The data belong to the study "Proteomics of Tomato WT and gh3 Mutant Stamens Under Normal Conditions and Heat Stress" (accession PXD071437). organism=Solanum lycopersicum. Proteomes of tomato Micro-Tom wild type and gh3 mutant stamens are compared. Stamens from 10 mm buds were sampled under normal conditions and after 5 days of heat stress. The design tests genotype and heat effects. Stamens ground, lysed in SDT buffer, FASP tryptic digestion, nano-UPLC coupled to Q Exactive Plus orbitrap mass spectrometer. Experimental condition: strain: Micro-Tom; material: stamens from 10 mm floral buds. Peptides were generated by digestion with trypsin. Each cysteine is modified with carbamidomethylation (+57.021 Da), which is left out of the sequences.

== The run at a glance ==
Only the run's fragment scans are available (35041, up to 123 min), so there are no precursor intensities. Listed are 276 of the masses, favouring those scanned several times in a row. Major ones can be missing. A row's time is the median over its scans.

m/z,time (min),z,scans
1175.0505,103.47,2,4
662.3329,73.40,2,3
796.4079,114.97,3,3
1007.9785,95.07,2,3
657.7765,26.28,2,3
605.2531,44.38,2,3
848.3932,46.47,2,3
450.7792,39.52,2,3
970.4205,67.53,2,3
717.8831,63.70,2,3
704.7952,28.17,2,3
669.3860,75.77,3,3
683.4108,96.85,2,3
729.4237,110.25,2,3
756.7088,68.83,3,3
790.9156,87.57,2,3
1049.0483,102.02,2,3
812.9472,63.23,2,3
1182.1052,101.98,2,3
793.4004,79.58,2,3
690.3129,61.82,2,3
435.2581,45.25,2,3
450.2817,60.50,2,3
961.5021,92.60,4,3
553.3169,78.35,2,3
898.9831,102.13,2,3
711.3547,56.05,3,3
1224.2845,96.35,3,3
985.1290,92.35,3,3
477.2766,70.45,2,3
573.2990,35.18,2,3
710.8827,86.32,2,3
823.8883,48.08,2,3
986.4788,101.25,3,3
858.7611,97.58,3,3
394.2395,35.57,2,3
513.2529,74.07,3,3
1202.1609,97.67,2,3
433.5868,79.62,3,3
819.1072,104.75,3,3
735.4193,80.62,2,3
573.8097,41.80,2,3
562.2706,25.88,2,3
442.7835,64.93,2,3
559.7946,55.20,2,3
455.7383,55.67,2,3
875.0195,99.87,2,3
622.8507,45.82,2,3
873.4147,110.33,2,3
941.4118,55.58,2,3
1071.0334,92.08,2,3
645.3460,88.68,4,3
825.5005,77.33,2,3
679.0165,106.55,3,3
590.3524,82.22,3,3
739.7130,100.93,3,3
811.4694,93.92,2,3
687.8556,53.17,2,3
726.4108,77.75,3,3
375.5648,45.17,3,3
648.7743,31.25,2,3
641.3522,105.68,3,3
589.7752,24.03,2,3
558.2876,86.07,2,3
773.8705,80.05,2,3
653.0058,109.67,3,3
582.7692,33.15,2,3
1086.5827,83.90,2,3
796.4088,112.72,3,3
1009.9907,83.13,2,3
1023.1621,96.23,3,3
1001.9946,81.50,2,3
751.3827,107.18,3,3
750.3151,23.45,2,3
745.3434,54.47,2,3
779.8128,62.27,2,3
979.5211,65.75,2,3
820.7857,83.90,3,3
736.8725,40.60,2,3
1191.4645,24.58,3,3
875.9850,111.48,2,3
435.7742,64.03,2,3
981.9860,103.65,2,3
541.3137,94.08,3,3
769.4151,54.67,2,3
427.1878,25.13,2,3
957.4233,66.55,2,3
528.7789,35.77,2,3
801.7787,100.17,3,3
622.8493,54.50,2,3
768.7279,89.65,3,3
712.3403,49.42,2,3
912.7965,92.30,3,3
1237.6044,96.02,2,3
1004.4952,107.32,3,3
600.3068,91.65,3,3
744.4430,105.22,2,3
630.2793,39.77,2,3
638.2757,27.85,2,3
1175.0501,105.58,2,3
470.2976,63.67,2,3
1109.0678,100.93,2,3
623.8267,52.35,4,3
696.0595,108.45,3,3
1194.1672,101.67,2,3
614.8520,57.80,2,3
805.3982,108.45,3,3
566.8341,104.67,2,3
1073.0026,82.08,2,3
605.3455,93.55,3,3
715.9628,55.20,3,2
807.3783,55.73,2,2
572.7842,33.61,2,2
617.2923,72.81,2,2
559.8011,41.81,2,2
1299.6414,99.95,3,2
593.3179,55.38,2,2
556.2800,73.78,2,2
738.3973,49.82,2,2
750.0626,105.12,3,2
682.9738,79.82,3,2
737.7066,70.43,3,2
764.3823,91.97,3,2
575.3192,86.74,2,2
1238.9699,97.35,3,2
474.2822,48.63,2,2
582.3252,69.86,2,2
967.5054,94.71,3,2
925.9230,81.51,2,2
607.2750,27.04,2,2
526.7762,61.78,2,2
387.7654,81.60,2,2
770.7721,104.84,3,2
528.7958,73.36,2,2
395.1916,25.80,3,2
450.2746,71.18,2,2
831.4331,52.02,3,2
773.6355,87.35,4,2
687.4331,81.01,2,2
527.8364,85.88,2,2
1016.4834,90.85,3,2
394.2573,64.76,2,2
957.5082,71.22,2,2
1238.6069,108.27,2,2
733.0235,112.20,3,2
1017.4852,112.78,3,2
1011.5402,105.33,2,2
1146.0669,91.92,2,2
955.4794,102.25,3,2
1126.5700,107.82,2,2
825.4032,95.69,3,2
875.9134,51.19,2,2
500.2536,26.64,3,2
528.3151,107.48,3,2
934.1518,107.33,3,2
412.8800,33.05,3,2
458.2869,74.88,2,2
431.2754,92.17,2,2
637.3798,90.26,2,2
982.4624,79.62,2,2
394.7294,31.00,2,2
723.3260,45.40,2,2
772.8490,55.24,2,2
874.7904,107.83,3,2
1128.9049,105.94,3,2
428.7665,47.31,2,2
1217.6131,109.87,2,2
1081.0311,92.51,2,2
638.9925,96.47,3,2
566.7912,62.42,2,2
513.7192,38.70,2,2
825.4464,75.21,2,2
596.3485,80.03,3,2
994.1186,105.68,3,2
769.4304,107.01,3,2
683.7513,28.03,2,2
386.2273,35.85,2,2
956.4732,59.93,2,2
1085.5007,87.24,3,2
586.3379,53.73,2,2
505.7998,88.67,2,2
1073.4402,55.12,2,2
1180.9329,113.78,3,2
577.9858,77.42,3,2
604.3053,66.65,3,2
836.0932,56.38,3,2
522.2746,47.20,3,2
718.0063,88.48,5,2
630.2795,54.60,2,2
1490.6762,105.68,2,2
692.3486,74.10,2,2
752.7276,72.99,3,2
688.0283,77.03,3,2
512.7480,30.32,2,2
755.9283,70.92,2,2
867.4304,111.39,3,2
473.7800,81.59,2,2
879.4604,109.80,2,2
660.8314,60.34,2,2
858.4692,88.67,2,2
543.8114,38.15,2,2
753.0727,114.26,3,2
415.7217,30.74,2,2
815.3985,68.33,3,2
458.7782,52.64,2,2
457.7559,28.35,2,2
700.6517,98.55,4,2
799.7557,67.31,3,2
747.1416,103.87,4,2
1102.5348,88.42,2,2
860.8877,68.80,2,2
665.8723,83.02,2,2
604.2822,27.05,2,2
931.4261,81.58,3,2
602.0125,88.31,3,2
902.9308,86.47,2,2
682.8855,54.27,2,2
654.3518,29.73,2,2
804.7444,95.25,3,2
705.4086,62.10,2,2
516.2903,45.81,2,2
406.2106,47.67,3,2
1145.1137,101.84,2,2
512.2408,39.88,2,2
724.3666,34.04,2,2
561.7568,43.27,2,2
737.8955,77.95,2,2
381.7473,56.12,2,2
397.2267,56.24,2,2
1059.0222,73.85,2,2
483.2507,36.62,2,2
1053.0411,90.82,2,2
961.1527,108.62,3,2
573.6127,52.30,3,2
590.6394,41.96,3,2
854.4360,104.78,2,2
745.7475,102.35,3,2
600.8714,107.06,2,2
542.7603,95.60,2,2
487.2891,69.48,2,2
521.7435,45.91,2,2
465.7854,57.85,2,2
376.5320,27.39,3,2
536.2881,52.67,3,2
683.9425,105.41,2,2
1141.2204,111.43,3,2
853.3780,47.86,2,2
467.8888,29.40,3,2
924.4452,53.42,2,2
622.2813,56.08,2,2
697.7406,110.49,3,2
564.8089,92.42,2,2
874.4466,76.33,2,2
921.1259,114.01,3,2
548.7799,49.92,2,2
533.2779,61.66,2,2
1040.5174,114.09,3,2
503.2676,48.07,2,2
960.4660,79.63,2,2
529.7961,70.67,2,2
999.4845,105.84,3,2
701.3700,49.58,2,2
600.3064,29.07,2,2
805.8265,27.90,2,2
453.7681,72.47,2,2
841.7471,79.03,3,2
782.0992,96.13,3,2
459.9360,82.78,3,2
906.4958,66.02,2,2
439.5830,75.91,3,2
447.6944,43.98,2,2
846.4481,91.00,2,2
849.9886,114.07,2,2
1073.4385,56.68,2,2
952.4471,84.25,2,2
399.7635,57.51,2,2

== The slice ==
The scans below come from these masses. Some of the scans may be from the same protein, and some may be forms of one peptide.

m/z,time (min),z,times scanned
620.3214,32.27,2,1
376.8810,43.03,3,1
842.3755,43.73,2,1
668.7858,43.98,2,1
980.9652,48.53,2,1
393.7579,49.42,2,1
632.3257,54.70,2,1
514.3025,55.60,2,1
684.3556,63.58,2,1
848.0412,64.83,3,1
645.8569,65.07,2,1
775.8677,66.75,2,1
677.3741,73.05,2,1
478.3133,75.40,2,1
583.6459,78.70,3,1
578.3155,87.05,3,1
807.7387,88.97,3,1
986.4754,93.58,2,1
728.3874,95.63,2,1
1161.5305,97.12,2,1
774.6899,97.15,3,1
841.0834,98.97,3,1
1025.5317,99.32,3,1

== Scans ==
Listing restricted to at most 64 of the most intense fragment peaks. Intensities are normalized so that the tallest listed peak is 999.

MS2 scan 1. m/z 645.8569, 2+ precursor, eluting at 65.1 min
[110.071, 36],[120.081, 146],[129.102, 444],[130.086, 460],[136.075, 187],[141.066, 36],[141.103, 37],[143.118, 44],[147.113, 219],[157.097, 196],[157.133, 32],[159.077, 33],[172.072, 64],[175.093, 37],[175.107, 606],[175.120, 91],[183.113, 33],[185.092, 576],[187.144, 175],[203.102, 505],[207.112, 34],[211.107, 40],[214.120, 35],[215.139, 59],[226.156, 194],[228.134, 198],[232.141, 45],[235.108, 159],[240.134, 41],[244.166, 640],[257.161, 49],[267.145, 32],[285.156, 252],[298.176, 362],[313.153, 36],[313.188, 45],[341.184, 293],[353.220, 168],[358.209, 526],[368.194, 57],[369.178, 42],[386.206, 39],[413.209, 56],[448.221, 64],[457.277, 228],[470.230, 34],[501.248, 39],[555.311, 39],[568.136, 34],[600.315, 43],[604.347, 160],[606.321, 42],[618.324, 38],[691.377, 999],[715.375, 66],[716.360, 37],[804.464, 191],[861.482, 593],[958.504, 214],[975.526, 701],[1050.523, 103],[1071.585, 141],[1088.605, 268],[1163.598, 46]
Proposed peptides:
* TTLNGISFVNPK (prob. 0.99)
From: Uncharacterized protein (A0A3Q7HV28)
What each peak is: 120.081 Imm-F, 129.102 y1-H2O, 130.086 y1-NH3, 147.113 y1, 172.072 internal NG, 175.107 a2, 185.092 b2-H2O, 187.144 internal TL-CO, 203.102 b2, 207.112 internal SF-CO, 214.120 internal VN, 215.139 internal TL, 226.156 y2-H2O, 228.134 internal LN, 235.108 internal SF, 244.166 y2, 285.156 internal LNG, 298.176 b3-H2O, 341.184 y3-NH3, 358.209 y3, 386.206 internal TLNG, 448.221 internal SFVN, 457.277 y4, 604.347 y5, 691.377 y6, 804.464 y7, 861.482 y8, 958.504 y9-NH3, 975.526 y9, 1071.585 y10-NH3, 1088.605 y10

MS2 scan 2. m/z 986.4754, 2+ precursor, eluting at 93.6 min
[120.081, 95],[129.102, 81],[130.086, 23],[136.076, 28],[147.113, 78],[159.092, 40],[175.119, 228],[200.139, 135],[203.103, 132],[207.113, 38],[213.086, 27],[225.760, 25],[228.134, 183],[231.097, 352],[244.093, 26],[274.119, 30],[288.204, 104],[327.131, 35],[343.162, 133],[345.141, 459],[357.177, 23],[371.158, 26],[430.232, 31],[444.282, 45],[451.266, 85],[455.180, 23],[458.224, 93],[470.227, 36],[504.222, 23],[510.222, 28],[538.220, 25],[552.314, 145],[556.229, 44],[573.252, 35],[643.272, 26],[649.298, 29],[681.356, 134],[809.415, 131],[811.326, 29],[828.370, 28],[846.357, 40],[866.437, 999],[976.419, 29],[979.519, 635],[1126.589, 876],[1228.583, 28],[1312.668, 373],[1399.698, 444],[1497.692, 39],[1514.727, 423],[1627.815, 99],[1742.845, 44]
Proposed peptides:
* TENLDSWFLGQETYIR (prob. 0.99)
From: Uncharacterized protein (A0A3Q7HV28)
What each peak is: 120.081 Imm-F, 136.076 Imm-Y, 159.092 Imm-W, 175.119 y1, 200.139 internal NL-CO, 203.103 a2, 213.086 b2-H2O, 228.134 internal NL, 231.097 b2, 244.093 internal EN, 274.119 internal SW, 288.204 y2, 327.131 b3-H2O, 343.162 internal NLD, 345.141 b3, 357.177 internal ENL, 430.232 a4, 451.266 y3, 458.224 b4, 552.314 y4, 556.229 b5-NH3, 573.252 b5, 681.356 y5, 809.415 y6, 846.357 b7, 866.437 y7, 979.519 y8, 1126.589 y9, 1312.668 y10, 1399.698 y11, 1497.692 y12-NH3, 1514.727 y12, 1627.815 y13

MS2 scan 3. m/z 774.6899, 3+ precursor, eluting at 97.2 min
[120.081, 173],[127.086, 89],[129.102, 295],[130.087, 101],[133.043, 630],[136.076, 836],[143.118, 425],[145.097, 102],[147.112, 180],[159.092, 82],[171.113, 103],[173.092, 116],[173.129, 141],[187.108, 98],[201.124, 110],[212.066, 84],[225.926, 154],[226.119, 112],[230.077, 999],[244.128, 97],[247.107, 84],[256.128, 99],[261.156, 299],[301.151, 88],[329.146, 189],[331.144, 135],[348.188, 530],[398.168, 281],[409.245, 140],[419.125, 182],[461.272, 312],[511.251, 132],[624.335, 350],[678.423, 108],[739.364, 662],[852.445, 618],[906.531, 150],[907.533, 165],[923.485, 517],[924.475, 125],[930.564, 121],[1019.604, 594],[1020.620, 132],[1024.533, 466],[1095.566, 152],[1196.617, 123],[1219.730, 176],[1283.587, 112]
Proposed peptides:
* GLCTLCEEYTATALDYLSNK (prob. 0.99)
From: Pulmonary surfactant-associated protein B (A0A3Q7JGS9)
What each peak is: 129.102 y1-H2O, 130.087 y1-NH3, 133.043 Imm-C(cam), 136.076 Imm-Y, 143.118 a2, 145.097 internal TA-CO, 147.112 y1, 171.113 b2, 173.092 internal TA, 173.129 internal LS-CO, 201.124 internal LS, 244.128 y2-NH3, 261.156 y2, 331.144 b3, 348.188 y3, 419.125 internal CEE, 461.272 y4, 624.335 y5, 739.364 y6, 852.445 y7, 923.485 y8, 1024.533 y9, 1095.566 y10, 1196.617 y11
Likely co-fragmented peptide: DNVSILIDGVLYVK [z=2] - 230.077 b2, 329.146 b3, 409.245 y3, 678.423 y6, 906.531 y8, 1219.730 y11

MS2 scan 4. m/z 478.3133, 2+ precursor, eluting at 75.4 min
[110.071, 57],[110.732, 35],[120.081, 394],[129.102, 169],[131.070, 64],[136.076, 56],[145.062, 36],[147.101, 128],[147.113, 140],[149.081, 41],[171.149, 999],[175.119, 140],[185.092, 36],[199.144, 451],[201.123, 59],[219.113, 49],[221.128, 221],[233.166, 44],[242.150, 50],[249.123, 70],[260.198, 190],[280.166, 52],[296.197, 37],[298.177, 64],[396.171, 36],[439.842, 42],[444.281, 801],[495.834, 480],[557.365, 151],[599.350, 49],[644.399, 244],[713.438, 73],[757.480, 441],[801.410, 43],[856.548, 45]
Proposed peptides:
* VVLSLPSLK (prob. 0.99)
From: Cell wall hydroxyproline-rich glycoprotein (A0A3Q7INM8)
What each peak is: 129.102 y1-H2O, 147.113 y1, 171.149 a2, 185.092 internal PS, 199.144 b2, 201.123 internal LS, 260.198 y2, 280.166 internal SLP-H2O, 298.177 internal SLP, 444.281 y4, 557.365 y5, 644.399 y6, 757.480 y7, 856.548 y8

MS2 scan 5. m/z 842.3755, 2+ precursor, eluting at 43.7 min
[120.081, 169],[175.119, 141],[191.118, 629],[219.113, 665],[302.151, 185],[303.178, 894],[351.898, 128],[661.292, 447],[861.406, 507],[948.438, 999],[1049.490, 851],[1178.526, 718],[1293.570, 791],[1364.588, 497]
Proposed peptides:
* AFTADETSSLDQDQR (prob. 0.99)
From: isoamylase (A0A3Q7GSS9)
What each peak is: 120.081 Imm-F, 175.119 y1, 191.118 a2, 219.113 b2, 302.151 b3-H2O, 303.178 y2, 661.292 y5, 861.406 y7, 948.438 y8, 1049.490 y9, 1178.526 y10, 1293.570 y11, 1364.588 y12

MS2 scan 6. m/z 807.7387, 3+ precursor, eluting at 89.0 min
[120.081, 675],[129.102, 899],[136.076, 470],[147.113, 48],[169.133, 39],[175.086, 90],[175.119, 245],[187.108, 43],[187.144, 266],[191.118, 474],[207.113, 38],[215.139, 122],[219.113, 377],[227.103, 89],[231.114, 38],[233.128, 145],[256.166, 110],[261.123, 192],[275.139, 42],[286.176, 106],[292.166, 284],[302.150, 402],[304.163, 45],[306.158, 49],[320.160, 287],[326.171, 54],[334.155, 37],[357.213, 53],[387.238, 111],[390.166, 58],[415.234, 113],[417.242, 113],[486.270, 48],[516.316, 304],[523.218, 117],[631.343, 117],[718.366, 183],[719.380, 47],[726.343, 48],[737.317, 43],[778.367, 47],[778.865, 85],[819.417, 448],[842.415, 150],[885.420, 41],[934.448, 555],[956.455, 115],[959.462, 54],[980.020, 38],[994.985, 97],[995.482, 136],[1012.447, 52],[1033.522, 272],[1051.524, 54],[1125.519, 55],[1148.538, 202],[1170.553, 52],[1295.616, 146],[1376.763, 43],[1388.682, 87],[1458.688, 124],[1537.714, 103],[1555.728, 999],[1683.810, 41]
Proposed peptides:
* AFTIAAYKPYFDVDTSDVLER (prob. 0.99)
From: Protein YIP (LOC101263468, A0A3Q7EPB3)
What each peak is: 120.081 Imm-F, 136.076 Imm-Y, 175.119 y1, 187.144 internal TI-CO, 191.118 a2, 215.139 internal TI, 219.113 b2, 233.128 internal PY-CO, 256.166 internal IAA, 261.123 internal PY, 286.176 internal TIA, 292.166 a3, 302.150 b3-H2O, 304.163 y2, 320.160 b3, 357.213 internal TIAA, 415.234 b4-H2O, 417.242 y3, 486.270 b5-H2O, 516.316 y4, 523.218 internal PYFD, 631.343 y5, 718.366 y6, 737.317 internal PYFDVD, 778.367 y13++, 778.865 y13++ 13C, 819.417 y7, 842.415 y14++, 934.448 y8, 959.462 y16++, 994.985 y17++, 995.482 y17++ 13C, 1033.522 y9, 1051.524 y18++, 1148.538 y10, 1295.616 y11, 1388.682 b12, 1458.688 y12, 1537.714 y13-H2O, 1555.728 y13, 1683.810 y14

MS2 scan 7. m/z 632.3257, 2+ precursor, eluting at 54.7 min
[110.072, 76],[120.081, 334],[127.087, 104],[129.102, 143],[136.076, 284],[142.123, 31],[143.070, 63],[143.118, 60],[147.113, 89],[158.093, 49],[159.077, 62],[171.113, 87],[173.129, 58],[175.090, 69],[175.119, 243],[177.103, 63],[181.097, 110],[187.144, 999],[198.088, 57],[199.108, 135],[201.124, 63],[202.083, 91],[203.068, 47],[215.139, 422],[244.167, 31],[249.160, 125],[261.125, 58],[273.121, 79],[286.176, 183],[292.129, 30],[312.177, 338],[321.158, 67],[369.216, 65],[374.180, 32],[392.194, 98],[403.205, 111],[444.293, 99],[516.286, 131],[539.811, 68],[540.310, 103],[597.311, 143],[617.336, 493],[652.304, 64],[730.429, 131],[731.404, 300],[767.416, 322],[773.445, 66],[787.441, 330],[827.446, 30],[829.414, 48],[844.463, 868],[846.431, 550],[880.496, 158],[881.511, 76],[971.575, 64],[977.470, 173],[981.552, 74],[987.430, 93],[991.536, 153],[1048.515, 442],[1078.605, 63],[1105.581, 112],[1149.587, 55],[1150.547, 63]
Proposed peptides:
* ASGGFGGITINNR (prob. 0.99)
From: Uncharacterized protein (A0A3Q7HV28)
What each peak is: 120.081 Imm-F, 158.093 y1-NH3, 159.077 b2, 175.119 y1, 198.088 b3-H2O, 202.083 internal SGG, 273.121 b4, 403.205 y3, 516.286 y4, 617.336 y5, 730.429 y6, 787.441 y7, 827.446 y8-NH3, 844.463 y8, 991.536 y9, 1105.581 y11
Likely co-fragmented peptide: LAPTIGIAVDHR [z=2] - 312.177 y2, 597.311 y5, 767.416 y7, 880.496 y8, 981.552 y9, 1078.605 y10

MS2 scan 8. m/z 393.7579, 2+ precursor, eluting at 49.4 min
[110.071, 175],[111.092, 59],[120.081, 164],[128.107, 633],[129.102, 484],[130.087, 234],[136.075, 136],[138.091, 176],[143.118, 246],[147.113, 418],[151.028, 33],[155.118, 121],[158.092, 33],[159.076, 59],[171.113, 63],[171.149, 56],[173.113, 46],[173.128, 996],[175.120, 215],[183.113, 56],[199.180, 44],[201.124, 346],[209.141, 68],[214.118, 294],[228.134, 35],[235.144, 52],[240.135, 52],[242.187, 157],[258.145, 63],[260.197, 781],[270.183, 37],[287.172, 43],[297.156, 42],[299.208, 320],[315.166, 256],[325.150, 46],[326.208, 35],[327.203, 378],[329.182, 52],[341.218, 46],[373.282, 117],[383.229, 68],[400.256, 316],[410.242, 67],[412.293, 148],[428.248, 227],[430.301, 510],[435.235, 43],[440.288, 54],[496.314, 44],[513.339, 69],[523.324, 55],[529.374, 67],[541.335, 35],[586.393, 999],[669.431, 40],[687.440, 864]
Proposed peptides:
* VTGVGILK (prob. 0.99)
From: Uncharacterized protein (A0A3Q7HV28)
What each peak is: 129.102 y1-H2O, 130.087 y1-NH3, 143.118 internal GI-CO, 147.113 y1, 159.076 internal TG, 171.113 internal GI, 173.128 a2, 183.113 b2-H2O, 201.124 b2, 214.118 internal GVG, 240.135 b3-H2O, 242.187 y2-H2O, 258.145 b3, 260.197 y2, 270.183 internal VGI, 315.166 internal TGVG, 327.203 internal GVGI, 373.282 y3, 412.293 y4-H2O, 430.301 y4, 529.374 y5, 586.393 y6, 669.431 y7-H2O, 687.440 y7

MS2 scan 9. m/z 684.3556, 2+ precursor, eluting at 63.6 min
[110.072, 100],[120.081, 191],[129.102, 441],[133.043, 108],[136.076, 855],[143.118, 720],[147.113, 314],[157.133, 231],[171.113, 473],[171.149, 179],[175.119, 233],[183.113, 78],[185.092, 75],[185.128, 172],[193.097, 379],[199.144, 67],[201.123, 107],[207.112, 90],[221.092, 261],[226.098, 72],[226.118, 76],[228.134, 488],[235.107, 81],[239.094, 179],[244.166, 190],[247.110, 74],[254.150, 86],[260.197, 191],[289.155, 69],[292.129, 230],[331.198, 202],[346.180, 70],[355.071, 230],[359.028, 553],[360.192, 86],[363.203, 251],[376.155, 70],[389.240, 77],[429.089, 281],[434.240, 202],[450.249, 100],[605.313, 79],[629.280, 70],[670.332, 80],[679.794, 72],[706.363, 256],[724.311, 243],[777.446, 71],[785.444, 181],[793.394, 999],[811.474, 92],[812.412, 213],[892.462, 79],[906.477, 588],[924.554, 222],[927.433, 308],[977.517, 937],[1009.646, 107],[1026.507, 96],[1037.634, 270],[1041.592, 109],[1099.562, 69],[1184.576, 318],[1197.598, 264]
Proposed peptides:
* GLGYALSTTDELK (prob. 0.99)
From: D-cysteine desulfhydrase (LOC100191113, B2MWN0)
What each peak is: 129.102 y1-H2O, 136.076 Imm-Y, 143.118 a2, 147.113 y1, 157.133 internal AL-CO, 171.113 b2, 183.113 internal LS-H2O, 185.128 internal AL, 193.097 internal GY-CO, 201.123 internal LS, 207.112 internal YA-CO, 221.092 internal GY, 228.134 b3, 235.107 internal YA, 260.197 y2, 292.129 internal GYA, 389.240 y3, 605.313 y5, 706.363 y6, 793.394 y7, 906.477 y8, 977.517 y9, 1197.598 y11

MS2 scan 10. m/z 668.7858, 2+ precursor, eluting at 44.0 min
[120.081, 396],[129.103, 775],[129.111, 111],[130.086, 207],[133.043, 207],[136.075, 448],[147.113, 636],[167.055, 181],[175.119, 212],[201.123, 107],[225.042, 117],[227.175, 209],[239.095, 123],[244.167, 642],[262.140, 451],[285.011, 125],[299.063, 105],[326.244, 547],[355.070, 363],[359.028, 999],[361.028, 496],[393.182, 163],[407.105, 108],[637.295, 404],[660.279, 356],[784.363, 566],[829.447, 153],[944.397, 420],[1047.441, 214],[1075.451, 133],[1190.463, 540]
Proposed peptides:
* RSETYFCMDK (prob. 0.99)
From: Ferredoxin-thioredoxin reductase catalytic chain, chloroplastic (LOC101268336, A0A3Q7FAK2)
What each peak is: 120.081 Imm-F, 129.103 y1-H2O, 129.111 a1, 130.086 y1-NH3, 133.043 Imm-C(cam), 136.075 Imm-Y, 147.113 y1, 262.140 y2, 393.182 y3, 407.105 internal CMD, 637.295 b5, 660.279 parent-NH3++, 784.363 b6, 944.397 b7, 1190.463 b9

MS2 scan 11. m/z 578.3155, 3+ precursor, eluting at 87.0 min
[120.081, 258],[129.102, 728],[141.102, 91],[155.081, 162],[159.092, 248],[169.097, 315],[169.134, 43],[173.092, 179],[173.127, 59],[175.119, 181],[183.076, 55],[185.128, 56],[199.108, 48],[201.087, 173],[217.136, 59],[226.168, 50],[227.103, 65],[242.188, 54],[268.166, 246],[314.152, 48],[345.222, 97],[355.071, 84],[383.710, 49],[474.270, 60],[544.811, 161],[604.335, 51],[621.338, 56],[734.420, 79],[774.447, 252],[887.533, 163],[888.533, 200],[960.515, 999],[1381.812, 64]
Proposed peptides:
* EALMSLKPELFEGLR (prob. 0.99)
From: Mitochondrial import receptor subunit TOM40-1-like (A0A3Q7HJ26)
What each peak is: 120.081 Imm-F, 173.092 a2, 175.119 y1, 183.076 b2-H2O, 185.128 internal AL, 199.108 internal PE-CO, 201.087 b2, 227.103 internal PE, 242.188 internal LK, 345.222 y3, 474.270 y4, 544.811 y9++, 621.338 y5, 734.420 y6, 960.515 y8

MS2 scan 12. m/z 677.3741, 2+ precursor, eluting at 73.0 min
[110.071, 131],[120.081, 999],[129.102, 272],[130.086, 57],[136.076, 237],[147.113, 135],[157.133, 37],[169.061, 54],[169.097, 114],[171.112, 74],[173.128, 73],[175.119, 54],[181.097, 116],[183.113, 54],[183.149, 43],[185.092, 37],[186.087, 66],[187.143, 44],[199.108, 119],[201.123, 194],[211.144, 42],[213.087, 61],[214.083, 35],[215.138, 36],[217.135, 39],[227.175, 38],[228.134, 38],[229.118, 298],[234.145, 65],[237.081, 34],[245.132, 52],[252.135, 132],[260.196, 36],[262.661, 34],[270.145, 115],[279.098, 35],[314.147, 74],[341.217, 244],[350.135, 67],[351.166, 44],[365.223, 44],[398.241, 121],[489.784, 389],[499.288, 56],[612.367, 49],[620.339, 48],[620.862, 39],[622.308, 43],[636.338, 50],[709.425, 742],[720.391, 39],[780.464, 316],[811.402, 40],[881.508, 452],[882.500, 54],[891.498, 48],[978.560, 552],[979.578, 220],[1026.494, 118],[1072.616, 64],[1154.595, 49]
Proposed peptides:
* LDFPTAPLTGPPK (prob. 0.99)
From: Uncharacterized protein (A0A3Q7HV28)
What each peak is: 120.081 Imm-F, 129.102 y1-H2O, 130.086 y1-NH3, 147.113 y1, 169.097 internal AP, 171.112 internal PT-CO, 181.097 internal PT-H2O, 183.149 internal PL-CO, 187.143 internal LT-CO, 199.108 internal PT, 201.123 a2, 211.144 internal PL, 215.138 internal LT, 229.118 b2, 252.135 internal GPP, 270.145 internal PTA, 341.217 y3, 398.241 y4, 489.784 y10++, 499.288 y5, 612.367 y6, 709.425 y7, 780.464 y8, 881.508 y9, 978.560 y10

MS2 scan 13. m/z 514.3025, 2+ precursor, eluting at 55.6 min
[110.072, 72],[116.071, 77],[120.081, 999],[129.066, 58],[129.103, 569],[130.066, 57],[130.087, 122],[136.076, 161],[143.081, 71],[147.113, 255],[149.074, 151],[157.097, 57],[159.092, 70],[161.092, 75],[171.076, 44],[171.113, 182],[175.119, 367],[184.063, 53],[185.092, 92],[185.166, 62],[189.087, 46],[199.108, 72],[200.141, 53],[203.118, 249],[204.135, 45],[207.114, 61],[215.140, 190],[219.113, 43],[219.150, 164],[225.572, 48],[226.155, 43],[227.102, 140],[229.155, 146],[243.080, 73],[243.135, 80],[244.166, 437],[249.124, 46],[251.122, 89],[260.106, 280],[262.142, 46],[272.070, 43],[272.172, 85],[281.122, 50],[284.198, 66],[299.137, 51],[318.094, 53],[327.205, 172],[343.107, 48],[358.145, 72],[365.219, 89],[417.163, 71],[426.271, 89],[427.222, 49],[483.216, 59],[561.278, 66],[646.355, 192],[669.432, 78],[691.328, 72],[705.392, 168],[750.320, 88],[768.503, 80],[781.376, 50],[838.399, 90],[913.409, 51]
Proposed peptides:
* MQVAVVGVPK (prob. 0.75)
From: ATP-dependent 6-phosphofructokinase (PFK, A0A3Q7IQX9), if the peptide is right
What each peak is: 129.103 y1-H2O, 130.087 y1-NH3, 147.113 y1, 226.155 y2-H2O, 243.080 b2-NH3, 244.166 y2, 260.106 b2, 669.432 y7, 768.503 y8

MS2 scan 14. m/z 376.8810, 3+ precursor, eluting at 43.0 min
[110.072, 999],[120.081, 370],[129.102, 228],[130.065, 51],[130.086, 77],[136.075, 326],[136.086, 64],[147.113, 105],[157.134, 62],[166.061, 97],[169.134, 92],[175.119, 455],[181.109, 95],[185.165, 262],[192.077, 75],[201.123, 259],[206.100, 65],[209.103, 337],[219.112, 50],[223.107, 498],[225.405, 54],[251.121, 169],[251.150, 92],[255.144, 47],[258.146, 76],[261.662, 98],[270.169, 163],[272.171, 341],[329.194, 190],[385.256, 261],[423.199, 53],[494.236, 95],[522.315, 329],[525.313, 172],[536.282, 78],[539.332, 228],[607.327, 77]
Proposed peptides:
* AHADVLHIPR (prob. 0.99)
From: Protein FLX-like 2 (A0A3Q7F0G7)
What each peak is: 110.072 Imm-H, 175.119 y1, 181.109 a2, 209.103 b2, 251.150 internal LH, 255.144 y2-NH3, 261.662 y4++, 272.171 y2, 385.256 y3, 423.199 internal HADV, 494.236 b5, 522.315 y4, 607.327 b6

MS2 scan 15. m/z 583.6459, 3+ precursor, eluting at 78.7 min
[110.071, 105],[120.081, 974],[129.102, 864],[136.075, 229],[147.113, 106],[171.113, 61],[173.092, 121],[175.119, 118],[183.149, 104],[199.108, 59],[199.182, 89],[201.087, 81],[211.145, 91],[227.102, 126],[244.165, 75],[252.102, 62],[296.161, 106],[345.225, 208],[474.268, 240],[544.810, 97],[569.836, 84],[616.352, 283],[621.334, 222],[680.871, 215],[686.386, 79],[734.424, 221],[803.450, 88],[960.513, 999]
Relative to scan 11, this peptide measures about 15.99 Da heavier. Recurring here: scan 11's b2, y1, y3, y4, y5, y6, y8 and y9++.
Proposed peptides:
* EALM(ox)SLKPELFEGLR (prob. 0.99)
From: Mitochondrial import receptor subunit TOM40-1-like (A0A3Q7HJ26)
What each peak is: 120.081 Imm-F, 171.113 internal GL, 173.092 a2, 175.119 y1, 199.108 internal PE-CO, 201.087 b2, 227.102 internal PE, 296.161 b3-H2O, 345.225 y3, 474.268 y4, 544.810 y9++, 621.334 y5, 734.424 y6, 960.513 y8

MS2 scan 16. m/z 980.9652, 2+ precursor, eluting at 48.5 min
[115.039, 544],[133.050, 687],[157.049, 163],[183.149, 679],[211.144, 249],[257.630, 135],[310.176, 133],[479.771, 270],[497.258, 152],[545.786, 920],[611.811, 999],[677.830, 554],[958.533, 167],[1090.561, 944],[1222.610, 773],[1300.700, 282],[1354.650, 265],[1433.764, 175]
Proposed peptides: no reliable match

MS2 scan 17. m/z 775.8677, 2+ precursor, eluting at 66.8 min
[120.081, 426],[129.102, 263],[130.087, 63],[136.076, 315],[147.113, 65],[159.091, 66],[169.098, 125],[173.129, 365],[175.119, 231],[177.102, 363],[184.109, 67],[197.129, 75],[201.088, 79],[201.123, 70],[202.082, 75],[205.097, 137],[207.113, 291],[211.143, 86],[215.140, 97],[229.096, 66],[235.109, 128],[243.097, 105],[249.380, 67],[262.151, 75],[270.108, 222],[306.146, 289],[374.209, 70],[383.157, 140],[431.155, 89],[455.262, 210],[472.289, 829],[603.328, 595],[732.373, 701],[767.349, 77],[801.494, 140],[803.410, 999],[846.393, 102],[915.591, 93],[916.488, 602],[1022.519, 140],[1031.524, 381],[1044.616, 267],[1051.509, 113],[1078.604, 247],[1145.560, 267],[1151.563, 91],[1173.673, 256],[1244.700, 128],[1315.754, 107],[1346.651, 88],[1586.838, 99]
Proposed peptides:
* GFSNNDLAEMPLSR (prob. 0.99)
From: ATP-dependent 6-phosphofructokinase (PFK, A0A3Q7IQX9)
What each peak is: 120.081 Imm-F, 173.129 internal LS-CO, 175.119 y1, 177.102 a2, 201.088 internal AE, 201.123 internal LS, 202.082 internal SN, 205.097 b2, 207.113 internal FS-CO, 211.143 internal PL, 235.109 internal FS, 262.151 y2, 431.155 internal SNND, 455.262 y4-NH3, 472.289 y4, 603.328 y5, 732.373 y6, 767.349 parent-NH3++, 803.410 y7, 916.488 y8, 1031.524 y9, 1145.560 y10, 1346.651 y12

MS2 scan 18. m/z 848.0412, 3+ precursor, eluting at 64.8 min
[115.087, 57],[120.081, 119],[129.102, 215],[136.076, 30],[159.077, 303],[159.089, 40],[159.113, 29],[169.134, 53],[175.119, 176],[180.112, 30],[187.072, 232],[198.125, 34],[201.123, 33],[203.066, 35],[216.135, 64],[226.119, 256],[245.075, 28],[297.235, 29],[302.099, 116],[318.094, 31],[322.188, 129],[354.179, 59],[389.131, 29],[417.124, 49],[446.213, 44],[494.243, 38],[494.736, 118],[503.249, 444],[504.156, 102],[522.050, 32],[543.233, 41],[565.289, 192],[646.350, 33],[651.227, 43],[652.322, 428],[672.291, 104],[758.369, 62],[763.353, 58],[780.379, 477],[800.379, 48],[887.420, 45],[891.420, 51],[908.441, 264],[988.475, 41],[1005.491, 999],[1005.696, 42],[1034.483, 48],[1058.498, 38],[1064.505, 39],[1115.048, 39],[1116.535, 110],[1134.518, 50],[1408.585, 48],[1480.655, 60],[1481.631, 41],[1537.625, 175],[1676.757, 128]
Proposed peptides:
* DADDSFSKPVSGSDEPQQSGWFR (prob. 0.99)
From: Protein YIP (LOC101263468, A0A3Q7EPB3)
What each peak is: 120.081 Imm-F, 159.077 a2, 175.119 y1, 187.072 b2, 198.125 internal PQ-CO, 203.066 internal DS, 216.135 internal SK, 226.119 internal PQ, 245.075 internal DE, 302.099 b3, 318.094 internal DDS, 322.188 y2, 354.179 internal PQQ, 389.131 a4, 417.124 b4, 446.213 y7-NH3++, 494.243 y8-H2O++, 494.736 y8-NH3++, 503.249 y8++, 504.156 b5, 565.289 y4, 651.227 b6, 652.322 y5, 763.353 y6-NH3, 780.379 y6, 891.420 y7-NH3, 908.441 y7, 1005.491 y8, 1408.585 b14, 1480.655 y13, 1537.625 b15, 1676.757 y15

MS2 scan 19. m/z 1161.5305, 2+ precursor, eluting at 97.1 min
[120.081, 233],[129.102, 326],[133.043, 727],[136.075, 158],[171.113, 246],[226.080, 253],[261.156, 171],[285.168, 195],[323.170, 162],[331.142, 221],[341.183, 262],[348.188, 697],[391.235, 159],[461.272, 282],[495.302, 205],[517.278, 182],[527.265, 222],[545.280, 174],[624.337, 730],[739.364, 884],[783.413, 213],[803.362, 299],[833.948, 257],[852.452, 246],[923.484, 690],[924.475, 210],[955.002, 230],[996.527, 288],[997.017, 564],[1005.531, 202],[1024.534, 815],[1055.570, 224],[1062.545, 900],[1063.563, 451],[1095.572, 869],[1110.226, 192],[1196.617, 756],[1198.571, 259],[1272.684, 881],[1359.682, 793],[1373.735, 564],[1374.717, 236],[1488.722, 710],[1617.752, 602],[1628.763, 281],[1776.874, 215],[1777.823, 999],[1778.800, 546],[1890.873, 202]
Same neutral mass as scan 3, in a different charge state and at about the same time. Recurring here: that scan's y4, y5, y6, y7, y8, y9, y10 and y11.
Proposed peptides:
* GLCTLCEEYTATALDYLSNK (prob. 0.99)
From: Pulmonary surfactant-associated protein B (A0A3Q7JGS9)
What each peak is: 129.102 y1-H2O, 133.043 Imm-C(cam), 136.075 Imm-Y, 171.113 b2, 261.156 y2, 331.142 b3, 348.188 y3, 461.272 y4, 517.278 a5, 527.265 b5-H2O, 545.280 b5, 624.337 y5, 739.364 y6, 852.452 y7, 923.484 y8, 1024.534 y9, 1095.572 y10, 1196.617 y11, 1359.682 y12, 1488.722 y13, 1890.873 y16
Likely co-fragmented peptide: RQPLGPKPGFMVEGATLETVTPIPYDVVNDLK [z=3] - 285.168 b2, 495.302 b4, 1062.545 y9, 1272.684 y11, 1373.735 y12

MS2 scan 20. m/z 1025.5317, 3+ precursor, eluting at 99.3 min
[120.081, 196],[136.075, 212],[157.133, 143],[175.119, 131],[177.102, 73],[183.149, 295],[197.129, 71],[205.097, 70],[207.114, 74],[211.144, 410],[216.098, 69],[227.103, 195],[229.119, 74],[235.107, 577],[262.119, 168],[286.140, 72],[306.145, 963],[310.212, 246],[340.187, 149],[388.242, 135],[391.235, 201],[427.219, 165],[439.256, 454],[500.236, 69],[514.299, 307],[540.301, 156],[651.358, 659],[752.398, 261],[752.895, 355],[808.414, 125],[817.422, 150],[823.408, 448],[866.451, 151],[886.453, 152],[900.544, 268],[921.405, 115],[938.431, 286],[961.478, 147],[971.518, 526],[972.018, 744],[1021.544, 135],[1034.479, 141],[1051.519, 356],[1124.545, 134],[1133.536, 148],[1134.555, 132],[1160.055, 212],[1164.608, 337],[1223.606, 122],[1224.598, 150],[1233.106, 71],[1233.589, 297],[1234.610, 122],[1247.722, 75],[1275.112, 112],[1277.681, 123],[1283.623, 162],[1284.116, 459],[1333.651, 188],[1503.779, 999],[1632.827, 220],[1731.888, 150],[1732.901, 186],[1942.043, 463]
Proposed peptides: unassigned

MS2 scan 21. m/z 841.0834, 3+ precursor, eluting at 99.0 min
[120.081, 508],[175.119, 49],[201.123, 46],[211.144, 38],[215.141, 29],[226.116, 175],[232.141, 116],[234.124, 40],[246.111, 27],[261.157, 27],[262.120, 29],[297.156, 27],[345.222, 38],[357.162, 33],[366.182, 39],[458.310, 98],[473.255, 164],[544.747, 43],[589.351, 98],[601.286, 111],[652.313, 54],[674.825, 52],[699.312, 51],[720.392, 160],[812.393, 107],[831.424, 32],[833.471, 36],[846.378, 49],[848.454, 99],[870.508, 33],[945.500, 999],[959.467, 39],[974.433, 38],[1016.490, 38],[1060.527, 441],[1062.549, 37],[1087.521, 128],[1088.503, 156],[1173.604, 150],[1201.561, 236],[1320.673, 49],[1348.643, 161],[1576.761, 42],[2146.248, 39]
Proposed peptides:
* IPTAHYEFGANFIDPQMMLIGR (prob. 0.99)
From: Mitochondrial import receptor subunit TOM40-1-like (A0A3Q7HJ26)
What each peak is: 120.081 Imm-F, 175.119 y1, 211.144 b2, 232.141 y2, 234.124 internal NF-CO, 261.157 internal FI, 262.120 internal NF, 345.222 y3, 357.162 internal PQM, 458.310 y4, 473.255 y8++, 589.351 y5, 601.286 b11++, 674.825 b12++, 699.312 internal PTAHYE, 720.392 y6, 812.393 b7, 831.424 y7-NH3, 848.454 y7, 945.500 y8, 959.467 b8, 1016.490 b9, 1060.527 y9, 1087.521 b10, 1173.604 y10, 1201.561 b11, 1320.673 y11, 1348.643 b12, 1576.761 b14

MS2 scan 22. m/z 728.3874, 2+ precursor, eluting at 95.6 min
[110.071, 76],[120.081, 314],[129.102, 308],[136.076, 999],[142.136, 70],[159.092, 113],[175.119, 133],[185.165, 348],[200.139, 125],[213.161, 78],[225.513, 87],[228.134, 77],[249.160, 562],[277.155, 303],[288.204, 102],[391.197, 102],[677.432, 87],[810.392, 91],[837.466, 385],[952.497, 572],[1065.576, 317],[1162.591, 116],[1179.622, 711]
Proposed peptides:
* YLNLDCYLILR (prob. 0.99)
From: D-cysteine desulfhydrase (LOC100191113, B2MWN0)
What each peak is: 136.076 Imm-Y, 175.119 y1, 200.139 internal LN-CO, 228.134 internal LN, 249.160 a2, 277.155 b2, 288.204 y2, 391.197 b3, 677.432 y5, 837.466 y6, 952.497 y7, 1065.576 y8, 1162.591 y9-NH3, 1179.622 y9

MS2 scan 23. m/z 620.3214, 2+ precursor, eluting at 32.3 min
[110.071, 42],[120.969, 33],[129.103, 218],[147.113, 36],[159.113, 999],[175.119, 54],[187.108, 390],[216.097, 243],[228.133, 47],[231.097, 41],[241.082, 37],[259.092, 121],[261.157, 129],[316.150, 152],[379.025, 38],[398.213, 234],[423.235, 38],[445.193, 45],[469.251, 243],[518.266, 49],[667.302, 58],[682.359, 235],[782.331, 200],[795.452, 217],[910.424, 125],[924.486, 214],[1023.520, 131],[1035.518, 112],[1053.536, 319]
Proposed peptides:
* SVEELNVAHNK (prob. 0.99)
From: Cell wall hydroxyproline-rich glycoprotein (A0A3Q7INM8)
What each peak is: 110.071 Imm-H, 129.103 y1-H2O, 147.113 y1, 159.113 a2, 187.108 b2, 228.133 internal LN, 231.097 internal EE-CO, 241.082 internal EE-H2O, 259.092 internal EE, 261.157 y2, 316.150 b3, 398.213 y3, 445.193 b4, 469.251 y4, 518.266 y9-H2O++, 682.359 y6, 795.452 y7, 924.486 y8, 1035.518 y9-H2O, 1053.536 y9

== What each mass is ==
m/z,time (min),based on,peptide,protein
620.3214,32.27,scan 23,SVEELNVAHNK,Cell wall hydroxyproline-rich glycoprotein (A0A3Q7INM8)
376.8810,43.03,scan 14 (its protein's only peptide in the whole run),AHADVLHIPR,Protein FLX-like 2 (A0A3Q7F0G7) (rests on one peptide)
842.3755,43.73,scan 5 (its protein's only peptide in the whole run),AFTADETSSLDQDQR,isoamylase (A0A3Q7GSS9) (rests on one peptide)
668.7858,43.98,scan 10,RSETYFCMDK,"Ferredoxin-thioredoxin reductase catalytic chain, chloroplastic (A0A3Q7FAK2)"
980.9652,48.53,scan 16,unknown,-
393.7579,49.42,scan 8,VTGVGILK,Uncharacterized protein (A0A3Q7HV28)
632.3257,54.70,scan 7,ASGGFGGITINNR,Uncharacterized protein (A0A3Q7HV28)
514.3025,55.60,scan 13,MQVAVVGVPK (uncertain),"PFK, if the peptide is right"
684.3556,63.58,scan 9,GLGYALSTTDELK,D-cysteine desulfhydrase (B2MWN0)
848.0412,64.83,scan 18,DADDSFSKPVSGSDEPQQSGWFR,Protein YIP (A0A3Q7EPB3)
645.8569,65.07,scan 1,TTLNGISFVNPK,Uncharacterized protein (A0A3Q7HV28)
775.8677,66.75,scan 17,GFSNNDLAEMPLSR,PFK
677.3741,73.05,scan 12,LDFPTAPLTGPPK,Uncharacterized protein (A0A3Q7HV28)
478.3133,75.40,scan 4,VVLSLPSLK,Cell wall hydroxyproline-rich glycoprotein (A0A3Q7INM8)
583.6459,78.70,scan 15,EALM(ox)SLKPELFEGLR,Mitochondrial import receptor subunit TOM40-1-like (A0A3Q7HJ26)
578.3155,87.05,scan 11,EALMSLKPELFEGLR,Mitochondrial import receptor subunit TOM40-1-like (A0A3Q7HJ26)
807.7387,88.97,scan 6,AFTIAAYKPYFDVDTSDVLER,Protein YIP (A0A3Q7EPB3)
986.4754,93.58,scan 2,TENLDSWFLGQETYIR,Uncharacterized protein (A0A3Q7HV28)
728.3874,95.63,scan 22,YLNLDCYLILR,D-cysteine desulfhydrase (B2MWN0)
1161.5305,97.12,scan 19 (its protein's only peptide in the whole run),GLCTLCEEYTATALDYLSNK,Pulmonary surfactant-associated protein B (A0A3Q7JGS9) (rests on one peptide)
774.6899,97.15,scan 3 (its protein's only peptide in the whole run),GLCTLCEEYTATALDYLSNK,Pulmonary surfactant-associated protein B (A0A3Q7JGS9) (rests on one peptide)
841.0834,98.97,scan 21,IPTAHYEFGANFIDPQMMLIGR,Mitochondrial import receptor subunit TOM40-1-like (A0A3Q7HJ26)
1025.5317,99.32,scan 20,unknown,-

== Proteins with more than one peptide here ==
- Scans 1, 2, 7, 8 and 12: 5 peptides of Uncharacterized protein (A0A3Q7HV28). These scans cover residues 136-148, 304-311, 387-398, 415-427 and 559-574 of its 633 residues.
- Scans 4 and 23: 2 peptides of Cell wall hydroxyproline-rich glycoprotein (A0A3Q7INM8). These scans cover residues 168-176 and 293-303 of its 482 residues.
- Scans 6 and 18: 2 peptides of Protein YIP (LOC101263468, A0A3Q7EPB3). These scans cover residues 58-101 of its 280 residues.
- Scans 9 and 22: 2 peptides of D-cysteine desulfhydrase (LOC100191113, B2MWN0). These scans cover residues 156-166 and 328-340 of its 425 residues.
- Scans 11, 15 and 21: 2 peptides of Mitochondrial import receptor subunit TOM40-1-like (A0A3Q7HJ26). These scans cover residues 45-59 and 116-137 of its 337 residues.